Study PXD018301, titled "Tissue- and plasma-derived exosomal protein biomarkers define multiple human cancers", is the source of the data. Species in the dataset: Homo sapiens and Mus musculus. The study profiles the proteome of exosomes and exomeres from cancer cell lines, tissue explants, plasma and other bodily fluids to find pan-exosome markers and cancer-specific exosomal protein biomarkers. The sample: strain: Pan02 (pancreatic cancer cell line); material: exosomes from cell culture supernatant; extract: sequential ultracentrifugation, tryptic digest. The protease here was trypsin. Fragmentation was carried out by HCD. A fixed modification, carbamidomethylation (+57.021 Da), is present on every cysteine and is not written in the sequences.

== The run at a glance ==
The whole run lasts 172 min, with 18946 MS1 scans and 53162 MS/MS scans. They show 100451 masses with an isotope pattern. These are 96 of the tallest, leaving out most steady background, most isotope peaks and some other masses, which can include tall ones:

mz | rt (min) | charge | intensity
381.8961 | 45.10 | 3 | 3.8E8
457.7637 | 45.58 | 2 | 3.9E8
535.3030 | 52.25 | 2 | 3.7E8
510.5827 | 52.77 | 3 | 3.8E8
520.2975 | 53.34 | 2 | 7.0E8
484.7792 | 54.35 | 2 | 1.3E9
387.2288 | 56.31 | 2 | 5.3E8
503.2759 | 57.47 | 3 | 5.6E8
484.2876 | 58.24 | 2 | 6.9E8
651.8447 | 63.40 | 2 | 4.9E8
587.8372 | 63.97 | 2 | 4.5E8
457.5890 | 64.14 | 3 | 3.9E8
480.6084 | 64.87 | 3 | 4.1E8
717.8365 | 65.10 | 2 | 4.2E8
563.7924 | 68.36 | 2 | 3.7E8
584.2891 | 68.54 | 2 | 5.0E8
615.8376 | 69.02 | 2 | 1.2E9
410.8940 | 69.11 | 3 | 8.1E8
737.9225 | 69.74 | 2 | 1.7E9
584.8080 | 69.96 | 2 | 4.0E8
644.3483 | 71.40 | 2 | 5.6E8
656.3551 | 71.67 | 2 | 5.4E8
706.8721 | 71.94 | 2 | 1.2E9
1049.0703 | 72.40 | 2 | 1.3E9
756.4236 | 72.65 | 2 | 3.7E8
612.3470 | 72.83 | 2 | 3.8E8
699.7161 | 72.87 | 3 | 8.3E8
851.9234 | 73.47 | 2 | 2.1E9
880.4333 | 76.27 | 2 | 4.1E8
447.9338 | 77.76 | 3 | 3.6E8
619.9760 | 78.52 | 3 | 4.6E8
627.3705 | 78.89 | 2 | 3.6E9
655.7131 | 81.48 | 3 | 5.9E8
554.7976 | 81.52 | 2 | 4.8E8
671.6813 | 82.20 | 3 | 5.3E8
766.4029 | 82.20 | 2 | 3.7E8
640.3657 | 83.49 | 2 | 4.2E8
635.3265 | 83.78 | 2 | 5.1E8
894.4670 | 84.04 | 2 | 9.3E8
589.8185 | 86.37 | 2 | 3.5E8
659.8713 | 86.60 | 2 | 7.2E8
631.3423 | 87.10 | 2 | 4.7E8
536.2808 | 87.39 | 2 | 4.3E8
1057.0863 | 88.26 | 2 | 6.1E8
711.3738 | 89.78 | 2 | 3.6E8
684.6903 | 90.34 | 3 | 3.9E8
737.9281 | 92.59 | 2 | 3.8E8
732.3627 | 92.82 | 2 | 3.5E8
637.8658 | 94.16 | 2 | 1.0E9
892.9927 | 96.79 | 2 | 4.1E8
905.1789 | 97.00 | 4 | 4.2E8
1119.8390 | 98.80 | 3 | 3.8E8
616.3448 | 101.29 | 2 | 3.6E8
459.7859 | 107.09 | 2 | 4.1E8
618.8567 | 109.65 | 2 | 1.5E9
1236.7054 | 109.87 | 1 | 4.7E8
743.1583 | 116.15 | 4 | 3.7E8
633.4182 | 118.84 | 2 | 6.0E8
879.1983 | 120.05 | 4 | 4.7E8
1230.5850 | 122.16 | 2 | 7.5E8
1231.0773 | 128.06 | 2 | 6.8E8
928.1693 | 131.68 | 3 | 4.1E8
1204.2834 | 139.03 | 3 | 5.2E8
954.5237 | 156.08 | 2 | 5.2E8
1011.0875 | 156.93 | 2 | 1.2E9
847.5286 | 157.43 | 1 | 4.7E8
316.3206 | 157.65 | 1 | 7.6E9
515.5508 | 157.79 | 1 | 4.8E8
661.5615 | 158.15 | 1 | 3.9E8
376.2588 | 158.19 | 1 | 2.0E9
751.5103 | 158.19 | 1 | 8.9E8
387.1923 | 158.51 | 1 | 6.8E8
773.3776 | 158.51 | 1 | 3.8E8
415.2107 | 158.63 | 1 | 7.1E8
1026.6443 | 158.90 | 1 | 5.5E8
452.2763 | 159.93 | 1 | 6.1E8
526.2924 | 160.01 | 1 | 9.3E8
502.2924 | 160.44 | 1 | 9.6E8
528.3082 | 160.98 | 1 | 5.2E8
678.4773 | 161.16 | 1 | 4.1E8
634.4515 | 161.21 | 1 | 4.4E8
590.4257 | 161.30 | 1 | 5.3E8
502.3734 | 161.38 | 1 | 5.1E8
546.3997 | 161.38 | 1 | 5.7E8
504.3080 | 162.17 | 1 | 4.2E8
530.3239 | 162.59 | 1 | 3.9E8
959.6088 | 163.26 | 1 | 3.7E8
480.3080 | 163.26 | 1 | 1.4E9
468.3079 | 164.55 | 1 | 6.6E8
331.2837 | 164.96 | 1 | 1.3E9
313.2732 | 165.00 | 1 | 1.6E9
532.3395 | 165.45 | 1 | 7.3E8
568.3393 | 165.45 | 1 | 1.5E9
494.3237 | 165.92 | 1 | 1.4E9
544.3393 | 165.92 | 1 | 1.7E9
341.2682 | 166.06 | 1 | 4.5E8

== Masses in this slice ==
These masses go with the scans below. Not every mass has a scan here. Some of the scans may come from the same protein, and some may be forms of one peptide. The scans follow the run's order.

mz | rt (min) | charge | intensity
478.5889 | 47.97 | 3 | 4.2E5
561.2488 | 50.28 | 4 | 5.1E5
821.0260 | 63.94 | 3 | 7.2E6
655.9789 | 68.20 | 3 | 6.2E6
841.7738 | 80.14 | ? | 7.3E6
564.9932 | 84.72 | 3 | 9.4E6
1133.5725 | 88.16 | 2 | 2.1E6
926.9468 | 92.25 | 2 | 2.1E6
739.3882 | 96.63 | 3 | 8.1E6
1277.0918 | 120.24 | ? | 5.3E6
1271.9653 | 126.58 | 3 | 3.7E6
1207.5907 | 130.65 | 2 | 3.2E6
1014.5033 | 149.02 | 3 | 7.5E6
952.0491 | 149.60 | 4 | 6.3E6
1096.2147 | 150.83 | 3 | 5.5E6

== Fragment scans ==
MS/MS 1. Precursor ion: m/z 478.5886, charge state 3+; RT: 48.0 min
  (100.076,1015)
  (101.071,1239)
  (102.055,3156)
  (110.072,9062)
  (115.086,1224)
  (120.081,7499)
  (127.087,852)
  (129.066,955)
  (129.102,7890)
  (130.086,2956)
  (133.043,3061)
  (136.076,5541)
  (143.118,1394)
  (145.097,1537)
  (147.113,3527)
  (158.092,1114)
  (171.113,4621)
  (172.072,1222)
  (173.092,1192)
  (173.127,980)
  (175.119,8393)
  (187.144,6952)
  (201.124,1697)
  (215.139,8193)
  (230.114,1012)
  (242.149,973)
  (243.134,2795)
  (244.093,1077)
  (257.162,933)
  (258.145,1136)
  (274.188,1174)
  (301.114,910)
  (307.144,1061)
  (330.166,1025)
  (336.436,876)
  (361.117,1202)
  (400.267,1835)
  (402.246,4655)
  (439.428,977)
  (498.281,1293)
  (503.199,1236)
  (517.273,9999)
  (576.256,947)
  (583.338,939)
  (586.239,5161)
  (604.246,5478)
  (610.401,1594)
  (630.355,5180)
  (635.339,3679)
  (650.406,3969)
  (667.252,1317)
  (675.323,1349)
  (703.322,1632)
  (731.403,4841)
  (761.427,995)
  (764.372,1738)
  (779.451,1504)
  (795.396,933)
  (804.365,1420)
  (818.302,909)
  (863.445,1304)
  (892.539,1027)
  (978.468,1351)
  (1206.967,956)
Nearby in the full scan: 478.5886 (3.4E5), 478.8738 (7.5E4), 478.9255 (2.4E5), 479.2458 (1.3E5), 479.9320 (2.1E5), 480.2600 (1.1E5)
Identified fragments: [(175.119, "y1 +R"), (274.188, "y2 +V"), (498.281, "y4 +SH"), (635.339, "y5 +H"), (764.372, "y6 +E"), (863.445, "y7 +V"), (978.468, "y8 +D"), (171.113, "b2 +LG"), (242.149, "b3 +A"), (158.092, "y1-NH3"), (257.162, "y2-NH3"), (143.118, "a2"), (230.114, "internal GAT"), (330.166, "internal TID"), (102.055, "imm. E"), (110.072, "imm. H")]
Proposed sequence: LGATIDVEHSHVR (confidence 98%)

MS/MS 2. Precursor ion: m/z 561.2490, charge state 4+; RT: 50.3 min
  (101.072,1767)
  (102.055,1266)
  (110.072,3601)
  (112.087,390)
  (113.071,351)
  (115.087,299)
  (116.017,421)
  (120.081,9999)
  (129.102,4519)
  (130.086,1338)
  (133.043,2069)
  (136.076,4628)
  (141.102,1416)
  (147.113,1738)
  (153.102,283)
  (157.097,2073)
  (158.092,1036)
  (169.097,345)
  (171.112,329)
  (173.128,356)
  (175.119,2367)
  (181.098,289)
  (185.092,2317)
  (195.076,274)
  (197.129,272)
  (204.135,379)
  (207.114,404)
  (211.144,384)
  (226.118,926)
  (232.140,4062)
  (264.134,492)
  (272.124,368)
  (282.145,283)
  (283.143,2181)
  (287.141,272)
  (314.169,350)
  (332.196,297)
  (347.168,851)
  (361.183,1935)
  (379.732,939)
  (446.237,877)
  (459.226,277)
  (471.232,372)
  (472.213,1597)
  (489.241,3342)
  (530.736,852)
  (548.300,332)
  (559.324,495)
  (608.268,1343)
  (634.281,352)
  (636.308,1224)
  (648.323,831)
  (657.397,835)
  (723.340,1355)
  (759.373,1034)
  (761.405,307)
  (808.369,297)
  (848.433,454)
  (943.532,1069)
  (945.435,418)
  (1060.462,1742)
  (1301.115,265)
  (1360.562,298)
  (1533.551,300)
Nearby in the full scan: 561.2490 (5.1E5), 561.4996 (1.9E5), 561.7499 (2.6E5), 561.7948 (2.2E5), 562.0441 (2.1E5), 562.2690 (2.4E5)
Identified fragments: [(175.119, "y1 +R"), (232.140, "y2 +G"), (361.183, "y3 +E"), (181.098, "y3^2"), (489.241, "y4 +Q"), (636.308, "y5 +F"), (723.340, "y6 +S"), (808.369, "b6"), (945.435, "b7 +H"), (1060.462, "b8 +D"), (530.736, "b8^2"), (158.092, "y1-NH3"), (471.232, "y4-H2O"), (472.213, "y4-NH3"), (101.072, "imm. Q"), (102.055, "imm. E"), (110.072, "imm. H"), (112.087, "imm. R-NH3"), (120.081, "imm. F"), (133.043, "imm. C(cam)"), (136.076, "imm. Y")]
Proposed sequence: YRNLCTHDPTTCSFQEGR (confidence 99%)

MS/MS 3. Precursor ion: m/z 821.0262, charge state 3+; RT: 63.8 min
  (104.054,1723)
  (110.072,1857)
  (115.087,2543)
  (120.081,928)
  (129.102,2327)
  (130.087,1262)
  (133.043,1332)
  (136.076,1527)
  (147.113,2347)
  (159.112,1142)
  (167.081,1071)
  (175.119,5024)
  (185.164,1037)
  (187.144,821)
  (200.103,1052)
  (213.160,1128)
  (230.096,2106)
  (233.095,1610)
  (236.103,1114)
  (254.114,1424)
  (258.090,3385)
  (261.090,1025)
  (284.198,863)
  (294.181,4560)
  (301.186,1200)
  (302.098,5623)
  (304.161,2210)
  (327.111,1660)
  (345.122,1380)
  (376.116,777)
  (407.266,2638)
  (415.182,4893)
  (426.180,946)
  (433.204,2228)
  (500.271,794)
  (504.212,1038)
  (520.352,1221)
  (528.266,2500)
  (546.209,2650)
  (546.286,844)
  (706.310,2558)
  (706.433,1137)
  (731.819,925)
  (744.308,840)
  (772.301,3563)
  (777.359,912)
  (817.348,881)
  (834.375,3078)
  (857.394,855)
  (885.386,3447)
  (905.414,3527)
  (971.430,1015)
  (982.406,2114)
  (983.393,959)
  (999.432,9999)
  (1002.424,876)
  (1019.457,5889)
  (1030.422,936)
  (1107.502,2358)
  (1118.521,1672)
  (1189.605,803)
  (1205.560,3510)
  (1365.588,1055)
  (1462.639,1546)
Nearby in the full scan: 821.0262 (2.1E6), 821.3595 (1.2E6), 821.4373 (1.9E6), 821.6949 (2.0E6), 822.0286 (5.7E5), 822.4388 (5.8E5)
Identified fragments: [(175.119, "y1 +R"), (304.161, "y2 +E"), (433.204, "y3 +E"), (546.286, "y4 +I"), (706.310, "y5 +C"), (834.375, "y6 +Q"), (905.414, "y7 +A"), (1019.457, "y8 +N"), (1118.521, "y9 +V"), (1205.560, "y10 +S"), (1365.588, "y11 +C"), (1462.639, "y12 +P"), (731.819, "y12^2"), (546.209, "b4"), (772.301, "b6 +PE"), (885.386, "b7 +L"), (999.432, "b8 +N"), (817.348, "y6-NH3"), (1002.424, "y8-NH3"), (982.406, "b8-NH3"), (744.308, "a6"), (857.394, "a7"), (971.430, "a8"), (200.103, "internal AQ"), (230.096, "internal PC-CO"), (258.090, "internal PC"), (327.111, "internal PCS-H2O"), (345.122, "internal PCS"), (133.043, "imm. C(cam)")]
Proposed sequence: NCRN[Deamidated]PELNPCSVNAQCIEER (confidence 70%) or N[Deamidated]CRNPELNPCSVNAQCIEER (confidence 25%)
These differ only in where the modification sits.

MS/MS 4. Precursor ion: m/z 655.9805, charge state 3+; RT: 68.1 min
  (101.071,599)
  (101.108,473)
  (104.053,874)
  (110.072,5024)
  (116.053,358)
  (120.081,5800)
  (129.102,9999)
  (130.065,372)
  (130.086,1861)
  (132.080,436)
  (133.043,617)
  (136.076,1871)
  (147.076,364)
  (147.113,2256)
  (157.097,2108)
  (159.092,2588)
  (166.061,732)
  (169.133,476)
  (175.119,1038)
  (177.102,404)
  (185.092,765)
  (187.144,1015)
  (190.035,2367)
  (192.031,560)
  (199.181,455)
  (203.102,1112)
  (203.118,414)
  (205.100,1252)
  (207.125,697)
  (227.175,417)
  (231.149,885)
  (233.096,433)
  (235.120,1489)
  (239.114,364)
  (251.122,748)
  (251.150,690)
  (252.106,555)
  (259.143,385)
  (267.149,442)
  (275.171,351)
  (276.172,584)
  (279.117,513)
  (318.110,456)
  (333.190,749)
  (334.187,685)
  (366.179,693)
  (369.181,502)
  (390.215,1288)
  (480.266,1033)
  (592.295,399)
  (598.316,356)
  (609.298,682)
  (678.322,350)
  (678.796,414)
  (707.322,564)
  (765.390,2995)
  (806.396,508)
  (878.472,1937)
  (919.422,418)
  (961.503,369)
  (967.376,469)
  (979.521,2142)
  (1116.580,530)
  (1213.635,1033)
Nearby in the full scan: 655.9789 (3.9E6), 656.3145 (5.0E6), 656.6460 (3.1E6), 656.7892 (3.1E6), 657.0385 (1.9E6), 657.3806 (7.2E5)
Identified fragments: [(175.119, "y1 +R"), (333.190, "y3 +GT"), (609.298, "y5 +EF"), (765.390, "y7 +GV"), (878.472, "y8 +I"), (979.521, "y9 +T"), (1116.580, "y10 +H"), (1213.635, "y11 +P"), (919.422, "y16^2"), (276.172, "b2 +KF"), (961.503, "y9-H2O"), (598.316, "y11-H2O^2"), (259.143, "b2-NH3"), (101.108, "a1"), (318.110, "internal MAD"), (104.053, "imm. M"), (110.072, "imm. H"), (120.081, "imm. F"), (133.043, "imm. C(cam)")]
Proposed sequence: KFMADCPHTIGVEFGTR (confidence 99%)

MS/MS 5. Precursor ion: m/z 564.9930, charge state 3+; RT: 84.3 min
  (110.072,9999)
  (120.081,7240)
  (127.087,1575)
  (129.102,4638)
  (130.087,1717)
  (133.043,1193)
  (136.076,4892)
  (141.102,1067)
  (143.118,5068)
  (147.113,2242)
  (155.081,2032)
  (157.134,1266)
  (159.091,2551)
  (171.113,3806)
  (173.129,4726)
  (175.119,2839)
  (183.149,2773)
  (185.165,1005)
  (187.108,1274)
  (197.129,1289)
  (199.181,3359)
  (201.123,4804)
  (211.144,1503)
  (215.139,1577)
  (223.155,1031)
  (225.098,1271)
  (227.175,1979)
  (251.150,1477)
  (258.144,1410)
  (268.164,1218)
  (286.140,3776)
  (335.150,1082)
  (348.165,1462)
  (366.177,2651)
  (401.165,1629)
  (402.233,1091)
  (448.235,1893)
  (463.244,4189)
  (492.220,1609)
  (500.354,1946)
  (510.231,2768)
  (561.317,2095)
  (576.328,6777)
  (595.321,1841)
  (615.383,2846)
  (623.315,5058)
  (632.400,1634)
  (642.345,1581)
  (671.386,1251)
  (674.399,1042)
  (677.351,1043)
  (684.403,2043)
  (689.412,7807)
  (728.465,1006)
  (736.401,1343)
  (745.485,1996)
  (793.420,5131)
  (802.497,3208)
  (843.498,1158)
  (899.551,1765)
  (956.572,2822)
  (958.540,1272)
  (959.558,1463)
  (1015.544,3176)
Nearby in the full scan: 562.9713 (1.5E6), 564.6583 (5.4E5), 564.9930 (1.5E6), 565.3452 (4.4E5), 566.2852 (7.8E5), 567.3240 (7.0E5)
Identified fragments: [(147.113, "y1 +K"), (463.244, "y3 +CR"), (576.328, "y4 +I"), (689.412, "y5 +L"), (802.497, "y6 +L"), (899.551, "y7 +P"), (956.572, "y8 +G"), (366.177, "b3 +DIH"), (510.231, "b5 +SG"), (623.315, "b6 +L"), (736.401, "b7 +I"), (793.420, "b8 +G"), (129.102, "y1-H2O"), (130.087, "y1-NH3"), (348.165, "b3-H2O"), (492.220, "b5-H2O"), (201.123, "a2"), (595.321, "a6"), (258.144, "internal SGL"), (268.164, "internal IGP"), (110.072, "imm. H"), (133.043, "imm. C(cam)")]
Proposed sequence: DIHSGLIGPLLICRK as its M+1 isotope (confidence 99%)

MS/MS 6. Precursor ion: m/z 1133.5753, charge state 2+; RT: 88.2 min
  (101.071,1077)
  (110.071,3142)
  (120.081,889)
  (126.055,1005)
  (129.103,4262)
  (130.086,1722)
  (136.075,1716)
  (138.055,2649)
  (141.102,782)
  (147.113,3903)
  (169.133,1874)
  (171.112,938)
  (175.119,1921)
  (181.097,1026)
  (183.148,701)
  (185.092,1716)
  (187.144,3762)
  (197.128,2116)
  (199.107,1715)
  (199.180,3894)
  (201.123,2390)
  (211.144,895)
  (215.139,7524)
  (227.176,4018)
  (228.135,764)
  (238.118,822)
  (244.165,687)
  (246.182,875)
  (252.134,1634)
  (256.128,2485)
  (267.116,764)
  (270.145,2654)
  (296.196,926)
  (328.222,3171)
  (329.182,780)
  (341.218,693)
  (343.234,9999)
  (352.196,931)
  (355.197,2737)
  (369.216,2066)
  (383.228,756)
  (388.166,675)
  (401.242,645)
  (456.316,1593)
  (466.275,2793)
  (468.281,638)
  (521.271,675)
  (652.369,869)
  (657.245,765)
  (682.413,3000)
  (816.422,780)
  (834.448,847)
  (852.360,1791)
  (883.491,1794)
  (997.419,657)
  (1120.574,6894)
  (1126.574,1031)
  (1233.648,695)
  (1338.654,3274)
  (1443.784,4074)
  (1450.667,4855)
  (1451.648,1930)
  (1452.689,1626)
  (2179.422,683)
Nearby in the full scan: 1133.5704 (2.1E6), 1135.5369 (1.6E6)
Identified fragments: [(147.113, "y1 +K"), (246.182, "y2 +V"), (343.234, "y3 +P"), (456.316, "y4 +I"), (682.413, "y6 +PE"), (883.491, "y8 +NS"), (1126.574, "y10 +NE"), (1338.654, "y12 +PD"), (1452.689, "y13 +N"), (215.139, "b2 +TL"), (328.222, "b3 +I"), (129.103, "y1-H2O"), (130.086, "y1-NH3"), (197.128, "b2-H2O"), (187.144, "a2"), (341.218, "internal ILN"), (388.166, "internal LNC"), (657.245, "internal PDNENS")]
Proposed sequence: TLILNCVNPDNENSPEIPVK (confidence 99%)

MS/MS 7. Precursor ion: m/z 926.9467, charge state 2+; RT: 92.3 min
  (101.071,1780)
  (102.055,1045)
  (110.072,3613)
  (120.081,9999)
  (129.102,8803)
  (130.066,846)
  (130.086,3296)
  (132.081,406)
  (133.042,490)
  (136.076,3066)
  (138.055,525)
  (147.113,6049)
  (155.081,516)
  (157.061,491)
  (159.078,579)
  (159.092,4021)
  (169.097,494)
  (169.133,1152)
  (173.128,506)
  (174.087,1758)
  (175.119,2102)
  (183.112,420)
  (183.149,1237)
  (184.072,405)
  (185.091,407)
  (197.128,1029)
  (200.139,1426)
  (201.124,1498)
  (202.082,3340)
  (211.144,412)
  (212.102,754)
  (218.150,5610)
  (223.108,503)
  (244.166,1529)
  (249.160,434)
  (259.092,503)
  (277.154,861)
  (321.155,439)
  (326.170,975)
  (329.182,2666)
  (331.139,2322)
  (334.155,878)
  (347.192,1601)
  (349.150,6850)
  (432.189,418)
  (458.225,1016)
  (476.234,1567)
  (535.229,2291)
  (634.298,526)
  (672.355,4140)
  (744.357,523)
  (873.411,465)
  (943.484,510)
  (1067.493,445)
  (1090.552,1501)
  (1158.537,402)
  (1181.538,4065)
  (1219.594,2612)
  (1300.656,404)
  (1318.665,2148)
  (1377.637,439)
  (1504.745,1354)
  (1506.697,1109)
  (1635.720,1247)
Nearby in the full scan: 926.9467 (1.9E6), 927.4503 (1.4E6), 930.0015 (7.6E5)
Identified fragments: [(147.113, "y1 +K"), (218.150, "y2 +A"), (347.192, "y3 +E"), (476.234, "y4 +E"), (634.298, "y6 +GT"), (1219.594, "b10"), (1506.697, "b13 +GTE"), (129.102, "y1-H2O"), (130.086, "y1-NH3"), (200.139, "y2-H2O"), (201.124, "y2-NH3"), (329.182, "y3-H2O"), (458.225, "y4-H2O"), (102.055, "imm. E"), (133.042, "imm. C(cam)")]
Proposed sequence: KLALSRCETCGTEEAK (confidence 90%)

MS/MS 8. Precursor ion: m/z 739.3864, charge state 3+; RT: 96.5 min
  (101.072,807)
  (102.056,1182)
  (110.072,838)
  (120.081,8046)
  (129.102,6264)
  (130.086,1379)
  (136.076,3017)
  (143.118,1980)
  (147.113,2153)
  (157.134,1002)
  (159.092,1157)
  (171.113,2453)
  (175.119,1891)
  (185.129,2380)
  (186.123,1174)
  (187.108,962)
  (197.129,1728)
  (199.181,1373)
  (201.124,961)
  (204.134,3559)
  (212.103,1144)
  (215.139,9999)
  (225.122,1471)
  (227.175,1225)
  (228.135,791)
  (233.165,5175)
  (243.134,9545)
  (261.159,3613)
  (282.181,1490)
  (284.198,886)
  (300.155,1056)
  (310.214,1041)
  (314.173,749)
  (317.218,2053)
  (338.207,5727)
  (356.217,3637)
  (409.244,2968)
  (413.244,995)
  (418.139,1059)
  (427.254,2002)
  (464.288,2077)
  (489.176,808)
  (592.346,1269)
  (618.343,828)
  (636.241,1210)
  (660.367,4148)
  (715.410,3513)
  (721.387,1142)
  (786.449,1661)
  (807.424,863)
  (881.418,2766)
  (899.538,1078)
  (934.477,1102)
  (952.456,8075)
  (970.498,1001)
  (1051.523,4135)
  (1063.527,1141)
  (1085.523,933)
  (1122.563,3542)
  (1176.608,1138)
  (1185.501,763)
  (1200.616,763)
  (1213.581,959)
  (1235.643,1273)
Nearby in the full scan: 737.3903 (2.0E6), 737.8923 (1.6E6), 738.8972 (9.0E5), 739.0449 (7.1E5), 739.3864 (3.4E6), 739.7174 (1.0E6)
Identified fragments: [(175.119, "y1 +R"), (660.367, "y6"), (970.498, "y8 +YF"), (1085.523, "y9 +D"), (1213.581, "y10 +Q"), (1051.523, "y19^2"), (261.159, "b2 +LF"), (233.165, "a2"), (101.072, "imm. Q"), (120.081, "imm. F"), (136.076, "imm. Y")]
Proposed sequence: LFIGTAVDGKQDYFPTLSSR as its M+1 isotope (confidence 90%)

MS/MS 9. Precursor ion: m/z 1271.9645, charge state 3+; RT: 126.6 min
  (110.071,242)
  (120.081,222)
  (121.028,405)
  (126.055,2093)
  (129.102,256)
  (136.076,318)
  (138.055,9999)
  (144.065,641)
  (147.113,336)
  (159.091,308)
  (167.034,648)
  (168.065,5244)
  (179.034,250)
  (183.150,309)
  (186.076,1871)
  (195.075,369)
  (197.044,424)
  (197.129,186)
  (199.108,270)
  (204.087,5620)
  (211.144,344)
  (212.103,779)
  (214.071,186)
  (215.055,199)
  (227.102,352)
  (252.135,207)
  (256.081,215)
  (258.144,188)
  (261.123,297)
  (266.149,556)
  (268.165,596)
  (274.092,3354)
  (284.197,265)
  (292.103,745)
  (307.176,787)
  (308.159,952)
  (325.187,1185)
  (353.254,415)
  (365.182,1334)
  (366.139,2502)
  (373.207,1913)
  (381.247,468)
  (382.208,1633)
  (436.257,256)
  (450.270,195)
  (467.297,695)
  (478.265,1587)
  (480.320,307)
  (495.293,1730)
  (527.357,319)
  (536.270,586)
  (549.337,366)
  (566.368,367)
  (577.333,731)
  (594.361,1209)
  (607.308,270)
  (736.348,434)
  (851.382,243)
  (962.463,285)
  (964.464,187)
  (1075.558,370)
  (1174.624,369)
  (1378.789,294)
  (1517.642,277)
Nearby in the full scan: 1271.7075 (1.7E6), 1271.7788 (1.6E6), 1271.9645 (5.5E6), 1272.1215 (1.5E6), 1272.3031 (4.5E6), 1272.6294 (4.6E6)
Identified fragments: [(147.113, "y1 +K"), (373.207, "y3 +PE"), (536.270, "y4 +Y"), (607.308, "y5 +A"), (736.348, "y6 +E"), (851.382, "y7 +D"), (964.464, "y8 +L"), (1517.642, "y12"), (212.103, "b2 +NP"), (325.187, "b3 +L"), (382.208, "b4 +G"), (495.293, "b5 +L"), (594.361, "b6 +V"), (129.102, "y1-H2O"), (258.144, "y2-H2O"), (195.075, "b2-NH3"), (307.176, "b3-H2O"), (308.159, "b3-NH3"), (365.182, "b4-NH3"), (478.265, "b5-NH3"), (577.333, "b6-NH3"), (467.297, "a5"), (566.368, "a6"), (268.165, "internal PLG"), (284.197, "internal LGL"), (381.247, "internal PLGL"), (480.320, "internal PLGLV"), (110.071, "imm. H"), (136.076, "imm. Y")]
Proposed sequence: NPLGLVPVLENSQGHLVTESVITCEYLDEAYPEK (confidence 90%)

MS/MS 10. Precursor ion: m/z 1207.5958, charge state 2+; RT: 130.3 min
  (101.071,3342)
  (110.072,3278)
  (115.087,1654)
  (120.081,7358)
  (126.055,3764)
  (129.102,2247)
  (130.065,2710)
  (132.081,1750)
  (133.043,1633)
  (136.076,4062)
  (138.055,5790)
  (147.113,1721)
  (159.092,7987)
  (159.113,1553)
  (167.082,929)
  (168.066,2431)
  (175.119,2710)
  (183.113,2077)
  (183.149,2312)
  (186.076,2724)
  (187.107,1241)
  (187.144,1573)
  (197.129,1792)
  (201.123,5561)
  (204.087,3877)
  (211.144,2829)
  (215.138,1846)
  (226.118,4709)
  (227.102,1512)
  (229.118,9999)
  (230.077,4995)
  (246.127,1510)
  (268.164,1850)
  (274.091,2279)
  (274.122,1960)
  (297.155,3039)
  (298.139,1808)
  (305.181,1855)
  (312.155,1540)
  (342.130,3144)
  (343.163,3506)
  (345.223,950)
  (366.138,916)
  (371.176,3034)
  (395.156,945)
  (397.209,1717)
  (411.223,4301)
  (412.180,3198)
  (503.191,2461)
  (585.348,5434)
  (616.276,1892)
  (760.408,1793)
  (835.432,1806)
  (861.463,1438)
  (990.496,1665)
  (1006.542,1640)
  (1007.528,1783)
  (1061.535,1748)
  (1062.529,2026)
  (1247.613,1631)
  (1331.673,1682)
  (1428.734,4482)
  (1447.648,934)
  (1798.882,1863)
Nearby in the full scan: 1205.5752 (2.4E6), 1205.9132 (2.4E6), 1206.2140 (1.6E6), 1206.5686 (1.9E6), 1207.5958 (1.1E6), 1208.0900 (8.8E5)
Identified fragments: [(147.113, "y1 +K"), (305.181, "y3 +GT"), (1331.673, "y12"), (1428.734, "y13 +P"), (1798.882, "y16 +PIC"), (230.077, "b2 +NN[Deamidated]"), (343.163, "b3 +L"), (503.191, "b4 +C"), (616.276, "b5 +L"), (129.102, "y1-H2O"), (990.496, "y9-NH3"), (133.043, "imm. C(cam)")]
Proposed sequence: NN[Deamidated]LCLPICPPNIESMEILGTK (confidence 50%) or N[Deamidated]NLCLPICPPNIESMEILGTK (confidence 35%)
These differ only in where the modification sits.

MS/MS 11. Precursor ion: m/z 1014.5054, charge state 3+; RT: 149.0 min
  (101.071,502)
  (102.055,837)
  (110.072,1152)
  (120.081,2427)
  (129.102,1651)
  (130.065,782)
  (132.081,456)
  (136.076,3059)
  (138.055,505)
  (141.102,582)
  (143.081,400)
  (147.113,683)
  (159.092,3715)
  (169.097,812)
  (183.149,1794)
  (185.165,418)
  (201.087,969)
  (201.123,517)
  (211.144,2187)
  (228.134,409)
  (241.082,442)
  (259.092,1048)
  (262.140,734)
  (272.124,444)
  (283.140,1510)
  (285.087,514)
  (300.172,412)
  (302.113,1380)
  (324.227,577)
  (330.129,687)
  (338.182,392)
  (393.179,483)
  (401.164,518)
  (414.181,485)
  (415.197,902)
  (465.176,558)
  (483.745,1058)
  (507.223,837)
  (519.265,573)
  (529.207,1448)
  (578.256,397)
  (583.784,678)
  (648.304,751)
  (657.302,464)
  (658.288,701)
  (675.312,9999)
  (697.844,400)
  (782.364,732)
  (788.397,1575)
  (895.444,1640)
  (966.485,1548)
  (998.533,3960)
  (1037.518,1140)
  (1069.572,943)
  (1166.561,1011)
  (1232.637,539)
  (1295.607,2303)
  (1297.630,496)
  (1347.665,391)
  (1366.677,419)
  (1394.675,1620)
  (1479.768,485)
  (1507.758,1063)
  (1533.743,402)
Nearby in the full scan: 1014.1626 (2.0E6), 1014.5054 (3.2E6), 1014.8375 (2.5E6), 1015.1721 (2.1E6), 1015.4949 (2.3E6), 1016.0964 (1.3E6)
Identified fragments: [(147.113, "y1 +K"), (262.140, "y2 +D"), (393.179, "y3 +M"), (507.223, "y4 +N"), (578.256, "y5 +A"), (675.312, "y6 +P"), (788.397, "y7 +I"), (782.364, "b5"), (895.444, "b6 +I"), (966.485, "b7 +A"), (483.745, "b7^2"), (1037.518, "b8 +A"), (519.265, "b8^2"), (1166.561, "b9 +E"), (583.784, "b9^2"), (1295.607, "b10 +E"), (648.304, "b10^2"), (1394.675, "b11 +V"), (697.844, "b11^2"), (1507.758, "b12 +I"), (129.102, "y1-H2O"), (657.302, "y6-H2O"), (658.288, "y6-NH3"), (1366.677, "a11"), (1479.768, "a12"), (141.102, "internal AP-CO"), (143.081, "internal AA"), (169.097, "internal AP"), (183.149, "internal IP-CO"), (201.087, "internal AE"), (211.144, "internal IP"), (241.082, "internal EE-H2O"), (259.092, "internal EE"), (272.124, "internal AAE"), (283.140, "internal PAN"), (330.129, "internal AEE"), (401.164, "internal AAEE"), (414.181, "internal PANM"), (529.207, "internal PANMD"), (102.055, "imm. E"), (120.081, "imm. F"), (136.076, "imm. Y"), (159.092, "imm. W")]
Proposed sequence: RWEYFIAAEEVIW[Oxidation]NYAPVIPANMDK (confidence 75%) or RWEYFIAAEEVIWNYAP[Oxidation]VIPANMDK (confidence 15%)
These differ only in where the modification sits.

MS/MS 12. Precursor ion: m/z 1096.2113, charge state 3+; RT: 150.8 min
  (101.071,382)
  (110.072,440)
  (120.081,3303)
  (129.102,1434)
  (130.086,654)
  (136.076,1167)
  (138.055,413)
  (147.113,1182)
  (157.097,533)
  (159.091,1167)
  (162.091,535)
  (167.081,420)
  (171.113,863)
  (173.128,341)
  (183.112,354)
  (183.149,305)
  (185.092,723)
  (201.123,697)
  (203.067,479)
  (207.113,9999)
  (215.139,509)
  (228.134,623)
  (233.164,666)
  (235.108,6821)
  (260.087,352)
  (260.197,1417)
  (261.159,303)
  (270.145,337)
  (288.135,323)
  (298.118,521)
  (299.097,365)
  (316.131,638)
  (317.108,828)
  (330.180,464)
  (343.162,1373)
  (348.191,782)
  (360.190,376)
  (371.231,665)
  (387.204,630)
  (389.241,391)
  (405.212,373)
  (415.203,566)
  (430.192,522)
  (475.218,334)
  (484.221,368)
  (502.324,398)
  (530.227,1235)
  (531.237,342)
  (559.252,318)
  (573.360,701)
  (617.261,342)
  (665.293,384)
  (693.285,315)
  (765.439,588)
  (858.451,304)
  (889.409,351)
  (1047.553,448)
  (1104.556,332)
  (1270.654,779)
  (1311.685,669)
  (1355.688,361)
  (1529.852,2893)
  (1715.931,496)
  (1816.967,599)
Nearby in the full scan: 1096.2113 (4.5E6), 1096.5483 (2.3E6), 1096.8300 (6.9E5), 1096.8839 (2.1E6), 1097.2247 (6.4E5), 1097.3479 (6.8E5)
Identified fragments: [(147.113, "y1 +K"), (260.197, "y2 +L"), (389.241, "y3 +E"), (502.324, "y4 +L"), (573.360, "y5 +A"), (1529.852, "y12"), (765.439, "y12^2"), (1715.931, "y13 +W"), (858.451, "y13^2"), (1816.967, "y14 +T"), (1311.685, "y21^2"), (235.108, "b2 +SF"), (348.191, "b3 +L"), (405.212, "b4 +G"), (129.102, "y1-H2O"), (130.086, "y1-NH3"), (371.231, "y3-H2O"), (330.180, "b3-H2O"), (387.204, "b4-H2O"), (559.252, "b6-H2O"), (207.113, "a2"), (157.097, "internal SP-CO"), (167.081, "internal SP-H2O"), (171.113, "internal LG"), (185.092, "internal SP"), (203.067, "internal DS"), (215.139, "internal LT"), (228.134, "internal LGG"), (233.164, "internal FL-CO"), (260.087, "internal GDS"), (261.159, "internal FL"), (288.135, "internal TW"), (316.131, "internal PSM"), (317.108, "internal GGDS"), (343.162, "internal LGGD"), (415.203, "internal PSMV"), (530.227, "internal PSMVD"), (101.071, "imm. Q"), (120.081, "imm. F"), (136.076, "imm. Y"), (159.091, "imm. W")]
Proposed sequence: SFLGGDSPSMVDYLTWPWFQRLEALELK as its M+1 isotope (confidence 90%)

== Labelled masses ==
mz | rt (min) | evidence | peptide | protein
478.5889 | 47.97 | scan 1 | LGATIDVEHSHVR | Rraga
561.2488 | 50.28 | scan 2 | YRNLCTHDPTTCSFQEGR | Plxna2
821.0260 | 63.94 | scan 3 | NCRN[Deamidated]PELNPCSVNAQCIEER (site uncertain) | THBS4
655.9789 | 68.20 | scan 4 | KFMADCPHTIGVEFGTR | Rab14
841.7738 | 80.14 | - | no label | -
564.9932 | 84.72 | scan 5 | DIHSGLIGPLLICRK as its M+1 isotope | F5
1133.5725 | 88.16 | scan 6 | TLILNCVNPDNENSPEIPVK | Plxna2
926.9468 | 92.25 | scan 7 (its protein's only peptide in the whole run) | KLALSRCETCGTEEAK | Znhit6 (rests on one peptide)
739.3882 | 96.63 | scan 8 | LFIGTAVDGKQDYFPTLSSR as its M+1 isotope | Plxna2
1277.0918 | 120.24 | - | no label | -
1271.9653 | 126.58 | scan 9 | NPLGLVPVLENSQGHLVTESVITCEYLDEAYPEK | Gsto1
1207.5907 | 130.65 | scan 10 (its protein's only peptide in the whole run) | NN[Deamidated]LCLPICPPNIESMEILGTK (site uncertain) | Ly6a (rests on one peptide)
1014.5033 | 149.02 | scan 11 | RWEYFIAAEEVIW[Oxidation]NYAPVIPANMDK (site uncertain) | F5
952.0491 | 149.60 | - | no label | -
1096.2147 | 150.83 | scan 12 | SFLGGDSPSMVDYLTWPWFQRLEALELK as its M+1 isotope | Gsto1

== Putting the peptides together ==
- Scans 2, 6 and 8: 3 peptides of Plexin-A2 (Plxna2, P70207). These scans cover residues 182-201, 677-694 and 1499-1518 of its 1894 residues.
- Scans 5 and 11: 2 peptides of Coagulation factor V (F5, O88783). These scans cover residues 348-372 and 1699-1713 of its 2183 residues.
- Scans 9 and 12: 2 peptides of Glutathione S-transferase omega-1 (Gsto1, O09131). These scans cover residues 67-100 and 162-189 of its 240 residues.